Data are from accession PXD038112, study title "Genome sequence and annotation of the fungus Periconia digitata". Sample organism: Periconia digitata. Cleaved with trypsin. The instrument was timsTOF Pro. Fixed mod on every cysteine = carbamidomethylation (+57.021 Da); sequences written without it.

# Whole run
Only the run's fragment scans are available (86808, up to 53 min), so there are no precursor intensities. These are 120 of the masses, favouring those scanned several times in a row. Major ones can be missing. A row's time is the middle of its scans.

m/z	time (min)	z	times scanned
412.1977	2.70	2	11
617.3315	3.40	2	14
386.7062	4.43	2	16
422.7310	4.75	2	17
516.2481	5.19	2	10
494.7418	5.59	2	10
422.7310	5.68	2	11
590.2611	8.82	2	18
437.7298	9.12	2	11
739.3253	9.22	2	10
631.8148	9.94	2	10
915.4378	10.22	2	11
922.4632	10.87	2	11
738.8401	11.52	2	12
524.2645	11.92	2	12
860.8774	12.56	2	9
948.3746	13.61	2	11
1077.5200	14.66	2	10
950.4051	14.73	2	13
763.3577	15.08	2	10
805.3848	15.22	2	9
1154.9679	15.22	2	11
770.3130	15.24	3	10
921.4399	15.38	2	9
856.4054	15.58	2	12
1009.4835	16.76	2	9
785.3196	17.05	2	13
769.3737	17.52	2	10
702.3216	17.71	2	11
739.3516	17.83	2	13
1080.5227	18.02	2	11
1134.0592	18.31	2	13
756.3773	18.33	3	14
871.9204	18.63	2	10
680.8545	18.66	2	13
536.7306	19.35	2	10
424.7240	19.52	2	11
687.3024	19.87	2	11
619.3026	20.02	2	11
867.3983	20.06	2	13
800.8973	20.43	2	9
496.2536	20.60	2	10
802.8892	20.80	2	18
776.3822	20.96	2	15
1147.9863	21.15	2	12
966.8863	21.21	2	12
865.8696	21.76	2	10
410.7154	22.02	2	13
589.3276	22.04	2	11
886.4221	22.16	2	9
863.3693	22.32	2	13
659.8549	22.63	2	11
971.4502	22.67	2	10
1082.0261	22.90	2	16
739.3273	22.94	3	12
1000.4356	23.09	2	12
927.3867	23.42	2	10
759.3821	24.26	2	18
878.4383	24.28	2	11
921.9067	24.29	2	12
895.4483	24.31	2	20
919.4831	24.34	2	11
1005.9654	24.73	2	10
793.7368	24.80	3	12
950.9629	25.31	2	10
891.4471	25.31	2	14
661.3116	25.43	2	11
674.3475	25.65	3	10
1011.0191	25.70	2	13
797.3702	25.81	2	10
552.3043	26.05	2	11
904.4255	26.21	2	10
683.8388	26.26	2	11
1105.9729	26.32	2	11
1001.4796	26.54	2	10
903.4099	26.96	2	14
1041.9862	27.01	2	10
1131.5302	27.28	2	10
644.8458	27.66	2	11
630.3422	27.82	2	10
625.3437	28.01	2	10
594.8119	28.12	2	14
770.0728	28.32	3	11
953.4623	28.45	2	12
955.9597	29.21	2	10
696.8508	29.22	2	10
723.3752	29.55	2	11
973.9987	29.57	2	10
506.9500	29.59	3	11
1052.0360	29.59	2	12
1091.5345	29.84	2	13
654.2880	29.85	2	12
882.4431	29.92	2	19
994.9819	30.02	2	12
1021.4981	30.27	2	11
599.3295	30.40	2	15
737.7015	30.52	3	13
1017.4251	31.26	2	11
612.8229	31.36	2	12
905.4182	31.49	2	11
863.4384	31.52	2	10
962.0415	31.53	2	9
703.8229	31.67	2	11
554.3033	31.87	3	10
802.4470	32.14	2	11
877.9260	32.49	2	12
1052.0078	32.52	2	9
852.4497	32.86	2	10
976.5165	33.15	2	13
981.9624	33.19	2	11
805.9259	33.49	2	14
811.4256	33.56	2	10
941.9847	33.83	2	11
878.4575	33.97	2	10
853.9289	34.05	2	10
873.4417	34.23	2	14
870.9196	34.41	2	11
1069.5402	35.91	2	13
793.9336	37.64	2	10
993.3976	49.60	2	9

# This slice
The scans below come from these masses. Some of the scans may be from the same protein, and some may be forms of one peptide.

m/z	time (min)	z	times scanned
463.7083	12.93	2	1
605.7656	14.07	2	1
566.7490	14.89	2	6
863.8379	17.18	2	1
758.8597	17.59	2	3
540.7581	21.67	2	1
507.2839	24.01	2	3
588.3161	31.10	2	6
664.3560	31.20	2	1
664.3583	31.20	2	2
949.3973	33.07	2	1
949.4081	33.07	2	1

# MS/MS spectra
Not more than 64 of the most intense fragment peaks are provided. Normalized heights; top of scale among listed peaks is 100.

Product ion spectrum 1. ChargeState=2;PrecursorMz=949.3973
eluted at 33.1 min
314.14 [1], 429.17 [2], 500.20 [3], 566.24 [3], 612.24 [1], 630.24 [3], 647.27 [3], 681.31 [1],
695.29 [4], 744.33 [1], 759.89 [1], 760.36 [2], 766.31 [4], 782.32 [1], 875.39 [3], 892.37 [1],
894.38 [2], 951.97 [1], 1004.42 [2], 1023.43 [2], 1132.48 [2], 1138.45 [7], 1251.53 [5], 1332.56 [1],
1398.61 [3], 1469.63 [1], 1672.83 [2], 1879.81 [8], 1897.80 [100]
Peaks accounted for: {"y4": 566.24, "y5 +E": 695.29, "y6 +A": 766.31, "y7 +Q": 894.38, "y8 +E": 1023.43, "y9 +D": 1138.45, "y10 +L": 1251.53, "y11 +F": 1398.61, "y12 +A": 1469.63, "y15(2+) +QAD": 892.37, "b3 +NQA": 314.14, "b4 +D": 429.17, "b5 +A": 500.20, "b6 +F": 647.27, "b7 +L": 760.36, "b8 +D": 875.39, "b9 +E": 1004.42, "b10 +Q": 1132.48, "b12 +AE": 1332.56, "b6-NH3": 630.24, "parent": 1897.80}
Candidate peptides:
1. NQADAFLDEQAEEMMR	near certain, 99%

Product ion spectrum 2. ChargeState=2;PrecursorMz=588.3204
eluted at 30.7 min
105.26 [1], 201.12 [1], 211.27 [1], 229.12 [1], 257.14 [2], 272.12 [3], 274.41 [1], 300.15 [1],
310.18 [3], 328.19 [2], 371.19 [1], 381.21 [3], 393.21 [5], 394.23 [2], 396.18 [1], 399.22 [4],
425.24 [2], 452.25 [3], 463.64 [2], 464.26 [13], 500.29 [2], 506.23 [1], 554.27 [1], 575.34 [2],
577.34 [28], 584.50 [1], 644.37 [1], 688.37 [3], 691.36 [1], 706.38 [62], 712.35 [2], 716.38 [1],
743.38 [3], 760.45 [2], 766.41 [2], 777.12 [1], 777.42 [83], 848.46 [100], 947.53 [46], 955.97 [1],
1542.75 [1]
Peaks accounted for: {"y4": 464.26, "y5 +I": 577.34, "y6 +E": 706.38, "y7 +A": 777.42, "y8 +A": 848.46, "y9 +V": 947.53, "b2 +EV": 229.12, "b3 +V": 328.19, "b4 +A": 399.22, "y6-H2O": 688.37, "b3-H2O": 310.18, "b4-H2O": 381.21, "b5-H2O": 452.25, "internal AAE": 272.12}
Candidate peptides:
1. EVVAAEIAAFR	near certain, 99%

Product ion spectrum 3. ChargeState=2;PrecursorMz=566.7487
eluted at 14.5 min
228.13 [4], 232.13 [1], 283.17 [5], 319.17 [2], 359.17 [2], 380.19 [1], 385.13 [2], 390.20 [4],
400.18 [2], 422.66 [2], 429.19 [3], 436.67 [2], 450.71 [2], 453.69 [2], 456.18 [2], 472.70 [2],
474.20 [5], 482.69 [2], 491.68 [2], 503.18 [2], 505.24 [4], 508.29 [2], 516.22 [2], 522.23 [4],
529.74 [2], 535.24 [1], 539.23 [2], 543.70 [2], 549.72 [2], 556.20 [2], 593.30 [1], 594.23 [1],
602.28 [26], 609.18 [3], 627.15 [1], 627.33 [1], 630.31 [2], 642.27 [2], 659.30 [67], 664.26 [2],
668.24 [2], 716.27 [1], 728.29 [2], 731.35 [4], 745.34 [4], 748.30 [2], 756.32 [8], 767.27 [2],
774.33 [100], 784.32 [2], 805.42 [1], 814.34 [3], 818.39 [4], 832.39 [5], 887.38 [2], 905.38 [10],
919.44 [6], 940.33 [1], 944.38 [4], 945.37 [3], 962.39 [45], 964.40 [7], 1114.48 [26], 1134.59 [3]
Peaks accounted for: {"y3 +GSR": 319.17, "y4 +A": 390.20, "y5 +D": 505.24, "y6 +P": 602.28, "y7 +G": 659.30, "y8 +D": 774.33, "y9 +M": 905.38, "y10 +G": 962.39, "b3 +GLG": 228.13, "b4 +M": 359.17, "b5 +D": 474.20, "b9": 814.34, "y7-NH3": 642.27, "y8-H2O": 756.32, "y9-H2O": 887.38, "y10-H2O": 944.38, "y10-NH3": 945.37, "y10-H2O(2+)": 472.70, "y11-NH3(2+)": 529.74, "b5-H2O": 456.18}
Candidate peptides:
1. GLGMDGPDAGSR	near certain, 99%

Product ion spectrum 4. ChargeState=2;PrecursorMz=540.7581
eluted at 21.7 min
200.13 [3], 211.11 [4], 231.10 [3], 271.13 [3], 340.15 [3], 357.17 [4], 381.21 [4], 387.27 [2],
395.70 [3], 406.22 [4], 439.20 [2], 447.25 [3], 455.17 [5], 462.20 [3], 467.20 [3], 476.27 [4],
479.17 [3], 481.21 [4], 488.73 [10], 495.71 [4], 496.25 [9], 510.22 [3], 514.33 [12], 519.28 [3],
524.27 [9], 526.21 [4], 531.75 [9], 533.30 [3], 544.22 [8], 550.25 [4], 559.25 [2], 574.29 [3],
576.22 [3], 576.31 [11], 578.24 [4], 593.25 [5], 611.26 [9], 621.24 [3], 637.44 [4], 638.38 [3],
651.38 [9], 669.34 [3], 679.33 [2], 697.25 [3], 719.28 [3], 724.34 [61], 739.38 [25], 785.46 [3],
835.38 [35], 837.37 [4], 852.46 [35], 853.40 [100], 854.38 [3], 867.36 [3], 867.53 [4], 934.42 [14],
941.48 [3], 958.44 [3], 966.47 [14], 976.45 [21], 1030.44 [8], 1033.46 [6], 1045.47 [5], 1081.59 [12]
Peaks accounted for: {"y3 +AYK": 381.21, "y4 +D": 496.25, "y5 +D": 611.26, "y6 +L": 724.34, "y7 +E": 853.40, "y8 +L": 966.47, "b3 +NLE": 357.17, "b8": 934.42, "y5-H2O": 593.25, "y7-H2O": 835.38, "b2-NH3": 211.11, "b3-NH3": 340.15, "a2": 200.13, "parent-H2O(2+)": 531.75}
Candidate peptides:
1. NLELDDAYK	near certain, 99%

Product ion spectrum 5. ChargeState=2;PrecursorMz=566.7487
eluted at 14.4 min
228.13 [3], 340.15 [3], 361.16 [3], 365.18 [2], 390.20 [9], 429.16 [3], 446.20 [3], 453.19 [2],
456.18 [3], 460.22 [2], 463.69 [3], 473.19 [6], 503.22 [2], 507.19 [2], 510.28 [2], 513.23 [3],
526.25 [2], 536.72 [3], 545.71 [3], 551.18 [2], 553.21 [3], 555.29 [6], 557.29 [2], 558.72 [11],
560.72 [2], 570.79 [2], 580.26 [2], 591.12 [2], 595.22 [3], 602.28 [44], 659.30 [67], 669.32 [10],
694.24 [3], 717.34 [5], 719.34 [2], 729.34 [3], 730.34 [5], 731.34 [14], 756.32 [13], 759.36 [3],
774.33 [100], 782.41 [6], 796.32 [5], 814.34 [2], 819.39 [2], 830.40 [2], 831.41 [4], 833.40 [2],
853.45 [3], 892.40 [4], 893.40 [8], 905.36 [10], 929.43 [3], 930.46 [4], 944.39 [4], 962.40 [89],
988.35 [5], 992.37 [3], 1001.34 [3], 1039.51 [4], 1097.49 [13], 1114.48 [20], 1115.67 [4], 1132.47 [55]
The same precursor as scan 3 and at about the same time. Shared peaks include that scan's b3, b9, y4, y6, y7, y8, y9 and y10.
Peaks accounted for: {"y4": 390.20, "y6 +PD": 602.28, "y7 +G": 659.30, "y8 +D": 774.33, "y9 +M": 905.36, "y9(2+)": 453.19, "y10 +G": 962.40, "b3 +GLG": 228.13, "b9": 814.34, "y8-H2O": 756.32, "b9-H2O": 796.32}
Candidate peptides:
1. GLGMDGPDAGSR	near certain, 99%

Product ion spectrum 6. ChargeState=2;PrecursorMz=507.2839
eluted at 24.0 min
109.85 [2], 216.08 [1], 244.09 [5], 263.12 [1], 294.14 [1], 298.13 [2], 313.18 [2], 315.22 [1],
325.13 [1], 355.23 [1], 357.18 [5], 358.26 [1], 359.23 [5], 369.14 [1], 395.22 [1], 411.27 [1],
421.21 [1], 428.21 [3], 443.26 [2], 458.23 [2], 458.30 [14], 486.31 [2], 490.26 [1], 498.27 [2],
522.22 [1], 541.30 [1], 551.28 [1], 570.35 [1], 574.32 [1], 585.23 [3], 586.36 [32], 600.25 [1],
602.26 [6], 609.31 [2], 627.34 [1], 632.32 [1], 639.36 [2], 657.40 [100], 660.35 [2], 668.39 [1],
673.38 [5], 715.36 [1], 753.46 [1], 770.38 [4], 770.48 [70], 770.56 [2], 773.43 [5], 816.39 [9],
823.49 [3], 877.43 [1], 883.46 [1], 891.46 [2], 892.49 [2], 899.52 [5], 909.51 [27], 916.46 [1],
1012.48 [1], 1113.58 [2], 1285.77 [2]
Peaks accounted for: {"y3 +LAR": 359.23, "y4 +V": 458.30, "y5 +Q": 586.36, "y6 +A": 657.40, "y7 +L": 770.48, "y8 +E": 899.52, "b2 +NE": 244.09, "b3 +L": 357.18, "b4 +A": 428.21, "y7-NH3": 753.46, "internal LAQ": 313.18}
Candidate peptides:
1. NELAQVLAR	near certain, 99%

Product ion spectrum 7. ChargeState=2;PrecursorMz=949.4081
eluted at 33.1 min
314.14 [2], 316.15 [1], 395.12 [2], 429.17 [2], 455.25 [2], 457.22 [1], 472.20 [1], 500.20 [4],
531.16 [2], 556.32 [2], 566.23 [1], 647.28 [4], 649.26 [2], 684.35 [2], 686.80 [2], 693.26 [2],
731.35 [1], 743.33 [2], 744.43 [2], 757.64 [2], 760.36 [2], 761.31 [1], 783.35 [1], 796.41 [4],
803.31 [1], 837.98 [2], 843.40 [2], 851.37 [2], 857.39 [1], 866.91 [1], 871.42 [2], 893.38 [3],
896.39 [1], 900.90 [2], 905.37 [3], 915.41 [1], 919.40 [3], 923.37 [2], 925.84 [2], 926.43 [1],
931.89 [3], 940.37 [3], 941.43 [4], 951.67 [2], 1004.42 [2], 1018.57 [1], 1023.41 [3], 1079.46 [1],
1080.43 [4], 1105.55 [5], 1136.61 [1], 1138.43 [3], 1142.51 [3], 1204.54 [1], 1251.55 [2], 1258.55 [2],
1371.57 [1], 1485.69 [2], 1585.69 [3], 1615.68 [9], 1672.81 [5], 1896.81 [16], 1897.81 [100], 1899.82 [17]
The same precursor as scan 1 and at about the same time. Shared peaks include scan 1's b3, b4, b5, b9, y4, y8 and y9.
Peaks accounted for: {"y4": 566.23, "y8": 1023.41, "y9 +D": 1138.43, "b3 +NQA": 314.14, "b4 +D": 429.17, "b5 +A": 500.20, "b9": 1004.42, "b7-NH3": 743.33, "a5": 472.20}
Candidate peptides:
1. NQADAFLDEQAEEMMR	very likely, 90%

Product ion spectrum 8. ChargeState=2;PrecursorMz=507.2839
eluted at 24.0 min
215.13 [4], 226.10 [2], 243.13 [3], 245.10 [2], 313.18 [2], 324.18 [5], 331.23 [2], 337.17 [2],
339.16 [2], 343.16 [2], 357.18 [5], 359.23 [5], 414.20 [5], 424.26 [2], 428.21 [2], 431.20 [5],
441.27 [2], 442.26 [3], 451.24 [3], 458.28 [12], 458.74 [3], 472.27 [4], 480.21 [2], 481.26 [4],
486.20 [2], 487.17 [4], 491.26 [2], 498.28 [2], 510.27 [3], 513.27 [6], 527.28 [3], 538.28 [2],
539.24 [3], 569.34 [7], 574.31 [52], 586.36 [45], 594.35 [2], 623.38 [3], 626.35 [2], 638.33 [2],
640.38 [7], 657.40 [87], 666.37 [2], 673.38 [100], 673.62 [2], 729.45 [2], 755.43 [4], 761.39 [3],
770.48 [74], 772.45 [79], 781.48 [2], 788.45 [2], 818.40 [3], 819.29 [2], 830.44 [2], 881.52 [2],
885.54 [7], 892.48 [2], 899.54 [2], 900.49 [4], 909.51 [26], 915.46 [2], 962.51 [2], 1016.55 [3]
The same precursor as scan 6 and at about the same time. The peaks in common include that scan's b3, b4, y3, y5, y6, y7 and y8.
Peaks accounted for: {"y3 +LAR": 359.23, "y5 +QV": 586.36, "y6 +A": 657.40, "y7 +L": 770.48, "y8 +E": 899.54, "b3 +NEL": 357.18, "b4 +A": 428.21, "y5-NH3": 569.34, "y6-NH3": 640.38, "y8-H2O": 881.52, "y8-H2O(2+)": 441.27, "b3-H2O": 339.16, "b5-NH3": 539.24, "parent-H2O(2+)": 498.28}
Candidate peptides:
1. NELAQVLAR	very likely, 95%

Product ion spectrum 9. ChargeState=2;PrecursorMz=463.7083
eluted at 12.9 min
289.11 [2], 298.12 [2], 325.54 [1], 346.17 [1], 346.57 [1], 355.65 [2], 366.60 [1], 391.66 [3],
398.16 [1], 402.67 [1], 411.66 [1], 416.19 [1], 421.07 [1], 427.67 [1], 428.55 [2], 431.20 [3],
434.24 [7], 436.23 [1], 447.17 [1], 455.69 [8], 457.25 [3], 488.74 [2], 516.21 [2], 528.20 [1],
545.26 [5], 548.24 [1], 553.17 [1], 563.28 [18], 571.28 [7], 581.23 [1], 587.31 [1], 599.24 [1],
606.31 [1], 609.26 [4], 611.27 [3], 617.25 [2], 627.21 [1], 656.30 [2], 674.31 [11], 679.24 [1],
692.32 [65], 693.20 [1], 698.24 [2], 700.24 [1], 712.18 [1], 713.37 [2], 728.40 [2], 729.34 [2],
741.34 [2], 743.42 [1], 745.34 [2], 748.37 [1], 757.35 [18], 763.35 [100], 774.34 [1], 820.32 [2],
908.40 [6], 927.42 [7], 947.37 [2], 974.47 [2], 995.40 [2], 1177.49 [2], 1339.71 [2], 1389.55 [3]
Peaks accounted for: {"y3 +WTK": 434.24, "y4 +E": 563.28, "y5 +E": 692.32, "y6 +A": 763.35, "y5-H2O": 674.31, "y6-H2O": 745.34, "internal AEEW": 516.21}
Candidate peptides:
1. YAEEWTK	very likely, 95%

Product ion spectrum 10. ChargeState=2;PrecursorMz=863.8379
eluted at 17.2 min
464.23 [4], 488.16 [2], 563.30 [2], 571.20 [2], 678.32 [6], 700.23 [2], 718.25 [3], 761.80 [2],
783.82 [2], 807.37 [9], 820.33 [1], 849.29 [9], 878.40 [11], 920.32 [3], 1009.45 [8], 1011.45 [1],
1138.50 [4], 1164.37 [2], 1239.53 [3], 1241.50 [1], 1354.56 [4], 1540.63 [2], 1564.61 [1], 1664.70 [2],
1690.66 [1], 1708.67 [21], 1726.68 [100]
Peaks accounted for: {"y4": 464.23, "y5 +V": 563.30, "y7 +ED": 807.37, "y8 +A": 878.40, "y9 +M": 1009.45, "y10 +E": 1138.50, "y11 +T": 1239.53, "y12 +D": 1354.56, "y14 +GE": 1540.63, "b5": 488.16, "b7 +TE": 718.25, "b8 +M": 849.29, "b9 +A": 920.32, "y14-H2O(2+)": 761.80, "b6-H2O": 571.20, "b7-H2O": 700.23, "parent": 1726.68}
Candidate peptides:
1. ADGEDTEMAEDVETSK	near certain, 99%

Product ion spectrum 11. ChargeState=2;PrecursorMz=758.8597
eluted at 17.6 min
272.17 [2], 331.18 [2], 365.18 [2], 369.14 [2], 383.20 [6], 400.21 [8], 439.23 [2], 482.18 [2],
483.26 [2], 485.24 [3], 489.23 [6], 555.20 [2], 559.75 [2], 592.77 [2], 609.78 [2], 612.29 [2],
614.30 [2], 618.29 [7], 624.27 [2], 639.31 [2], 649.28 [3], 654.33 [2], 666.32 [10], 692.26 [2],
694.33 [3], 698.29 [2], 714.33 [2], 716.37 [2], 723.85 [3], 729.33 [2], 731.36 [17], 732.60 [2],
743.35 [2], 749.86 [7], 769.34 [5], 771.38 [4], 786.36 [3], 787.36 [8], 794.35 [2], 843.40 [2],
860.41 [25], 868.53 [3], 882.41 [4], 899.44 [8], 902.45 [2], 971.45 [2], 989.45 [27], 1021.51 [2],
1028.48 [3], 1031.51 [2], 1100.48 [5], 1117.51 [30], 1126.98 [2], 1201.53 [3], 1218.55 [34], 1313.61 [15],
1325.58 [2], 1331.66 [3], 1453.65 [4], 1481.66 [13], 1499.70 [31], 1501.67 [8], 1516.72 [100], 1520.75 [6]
Peaks accounted for: {"y5": 618.29, "y6 +I": 731.36, "y7 +E": 860.41, "y8 +E": 989.45, "y9 +Q": 1117.51, "y10 +T": 1218.55, "y10(2+)": 609.78, "y11 +L": 1331.66, "y11(2+)": 666.32, "b4": 400.21, "b7 +QEE": 786.36, "b8 +I": 899.44, "b9 +E": 1028.48, "y6-NH3": 714.33, "y8-H2O": 971.45, "y9-NH3": 1100.48, "y10-NH3": 1201.53, "y11-H2O": 1313.61, "b4-NH3": 383.20, "b6-H2O": 639.31, "b7-NH3": 769.34, "b8-NH3": 882.41, "b12-NH3": 1325.58, "parent-H2O(2+)": 749.86, "parent": 1516.72}
Candidate peptides:
1. ANLTQEEIEDAQR	near certain, 99%

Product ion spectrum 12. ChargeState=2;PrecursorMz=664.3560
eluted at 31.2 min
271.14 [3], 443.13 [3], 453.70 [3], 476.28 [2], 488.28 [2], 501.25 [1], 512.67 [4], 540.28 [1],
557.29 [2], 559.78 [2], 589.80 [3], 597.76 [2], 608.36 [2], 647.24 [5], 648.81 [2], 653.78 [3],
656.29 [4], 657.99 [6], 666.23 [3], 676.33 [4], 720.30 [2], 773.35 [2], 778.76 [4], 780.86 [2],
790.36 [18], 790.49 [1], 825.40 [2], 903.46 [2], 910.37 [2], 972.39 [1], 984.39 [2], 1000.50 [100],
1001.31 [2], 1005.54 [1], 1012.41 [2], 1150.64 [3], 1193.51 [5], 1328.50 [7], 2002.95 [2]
Peaks accounted for: {"y6": 676.33, "y7 +N": 790.36, "y8 +I": 903.46, "y9 +P": 1000.50, "y10(2+) +I": 557.29, "y7-NH3": 773.35}
Candidate peptides:
1. TLIPINVDATDR	very likely, 90%

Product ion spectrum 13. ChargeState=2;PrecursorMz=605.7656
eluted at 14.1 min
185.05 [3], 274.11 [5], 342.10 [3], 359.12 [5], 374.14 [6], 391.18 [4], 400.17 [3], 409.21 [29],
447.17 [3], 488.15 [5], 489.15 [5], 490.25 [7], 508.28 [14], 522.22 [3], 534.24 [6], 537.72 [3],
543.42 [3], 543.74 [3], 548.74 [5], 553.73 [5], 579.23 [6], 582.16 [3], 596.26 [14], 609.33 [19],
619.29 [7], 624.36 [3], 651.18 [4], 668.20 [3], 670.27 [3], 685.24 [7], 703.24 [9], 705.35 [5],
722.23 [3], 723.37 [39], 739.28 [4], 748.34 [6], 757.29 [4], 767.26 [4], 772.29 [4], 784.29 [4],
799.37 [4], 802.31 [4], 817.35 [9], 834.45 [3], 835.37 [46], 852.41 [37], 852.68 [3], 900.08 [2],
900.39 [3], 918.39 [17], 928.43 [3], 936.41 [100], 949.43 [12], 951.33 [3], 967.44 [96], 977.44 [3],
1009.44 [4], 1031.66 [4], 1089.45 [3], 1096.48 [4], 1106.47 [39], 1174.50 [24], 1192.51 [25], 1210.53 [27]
Peaks accounted for: {"y3 +SFR": 409.21, "y4 +V": 508.28, "y5 +T": 609.33, "y6 +N": 723.37, "y7 +E": 852.41, "y8 +D": 967.44, "y9 +E": 1096.48, "y9(2+)": 548.74, "b3 +NED": 359.12, "b4 +E": 488.15, "b6 +NT": 703.24, "b7 +V": 802.31, "y6-H2O": 705.35, "y8-H2O": 949.43, "b6-H2O": 685.24, "b7-H2O": 784.29}
Candidate peptides:
1. NEDENTVSFR	near certain, 99%

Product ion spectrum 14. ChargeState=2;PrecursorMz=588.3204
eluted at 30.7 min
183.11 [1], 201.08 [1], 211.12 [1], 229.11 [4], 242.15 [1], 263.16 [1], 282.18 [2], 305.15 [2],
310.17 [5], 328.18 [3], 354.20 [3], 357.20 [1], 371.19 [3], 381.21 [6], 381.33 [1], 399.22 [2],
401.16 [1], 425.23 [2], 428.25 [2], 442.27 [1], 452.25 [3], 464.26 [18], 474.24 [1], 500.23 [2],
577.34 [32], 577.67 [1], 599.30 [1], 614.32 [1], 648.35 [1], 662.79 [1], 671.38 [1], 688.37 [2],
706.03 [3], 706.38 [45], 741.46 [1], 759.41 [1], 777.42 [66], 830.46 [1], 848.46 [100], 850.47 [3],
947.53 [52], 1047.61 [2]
The same precursor as scan 2 and at about the same time. Shared peaks include scan 2's b3, b4, y4, y5, y6, y7, y8 and y9.
Peaks accounted for: {"y4": 464.26, "y5 +I": 577.34, "y6 +E": 706.38, "y7 +A": 777.42, "y8 +A": 848.46, "y9 +V": 947.53, "b2 +EV": 229.11, "b3 +V": 328.18, "b4 +A": 399.22, "b6 +AE": 599.30, "y6-H2O": 688.37, "y7-H2O": 759.41, "b3-H2O": 310.17, "b4-H2O": 381.21, "b5-H2O": 452.25, "internal VAA": 242.15, "internal VAAE": 371.19}
Candidate peptides:
1. EVVAAEIAAFR	near certain, 99%

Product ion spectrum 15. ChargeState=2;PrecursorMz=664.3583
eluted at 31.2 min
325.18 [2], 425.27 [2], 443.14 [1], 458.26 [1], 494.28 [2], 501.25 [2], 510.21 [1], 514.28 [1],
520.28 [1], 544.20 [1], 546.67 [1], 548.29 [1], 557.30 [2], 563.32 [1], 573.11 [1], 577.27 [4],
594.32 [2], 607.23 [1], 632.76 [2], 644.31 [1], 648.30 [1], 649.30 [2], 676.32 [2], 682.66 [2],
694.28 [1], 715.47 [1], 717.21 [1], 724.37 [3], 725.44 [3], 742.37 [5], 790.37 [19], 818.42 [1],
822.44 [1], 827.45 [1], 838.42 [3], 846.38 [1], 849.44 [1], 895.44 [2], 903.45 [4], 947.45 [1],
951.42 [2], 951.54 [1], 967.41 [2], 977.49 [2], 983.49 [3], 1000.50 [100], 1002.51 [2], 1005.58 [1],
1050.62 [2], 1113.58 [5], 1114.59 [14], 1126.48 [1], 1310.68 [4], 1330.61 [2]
Same precursor as scan 12 and at about the same time. The peaks in common include scan 12's y6, y7, y8, y9 and y10(2+).
Peaks accounted for: {"y6": 676.32, "y7 +N": 790.37, "y8 +I": 903.45, "y9 +P": 1000.50, "y10 +I": 1113.58, "y10(2+)": 557.30, "b4": 425.27, "y10-H2O(2+)": 548.29}
Candidate peptides:
1. TLIPINVDATDR	near certain, 99%

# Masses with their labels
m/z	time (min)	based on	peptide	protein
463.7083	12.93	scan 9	YAEEWTK	PWI domain-containing protein (A0A9W4XXF5)
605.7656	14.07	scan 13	NEDENTVSFR	PWI domain-containing protein (A0A9W4XXF5)
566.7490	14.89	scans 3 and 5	GLGMDGPDAGSR	PWI domain-containing protein (A0A9W4XXF5)
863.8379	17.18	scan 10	ADGEDTEMAEDVETSK	PWI domain-containing protein (A0A9W4XXF5)
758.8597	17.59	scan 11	ANLTQEEIEDAQR	PWI domain-containing protein (A0A9W4XXF5)
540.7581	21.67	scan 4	NLELDDAYK	PWI domain-containing protein (A0A9W4XXF5)
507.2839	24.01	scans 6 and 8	NELAQVLAR	PWI domain-containing protein (A0A9W4XXF5)
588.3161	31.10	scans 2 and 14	EVVAAEIAAFR	PWI domain-containing protein (A0A9W4XXF5)
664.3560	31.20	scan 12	TLIPINVDATDR	PWI domain-containing protein (A0A9W4XXF5)
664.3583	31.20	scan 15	TLIPINVDATDR	PWI domain-containing protein (A0A9W4XXF5)
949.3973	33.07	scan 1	NQADAFLDEQAEEMMR	PWI domain-containing protein (A0A9W4XXF5)
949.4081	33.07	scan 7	NQADAFLDEQAEEMMR	PWI domain-containing protein (A0A9W4XXF5)

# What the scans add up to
- Scans 1, 2, 3, 4, 5, 6, 7, 8, 9, 10, 11, 12, 13, 14 and 15: 10 peptides of PWI domain-containing protein (PDIGIT_LOCUS10801, A0A9W4XXF5). These scans cover residues 113-124, 220-235, 247-263, 269-277, 329-339, 451-459, 562-577 and 631-655 of its 758 residues.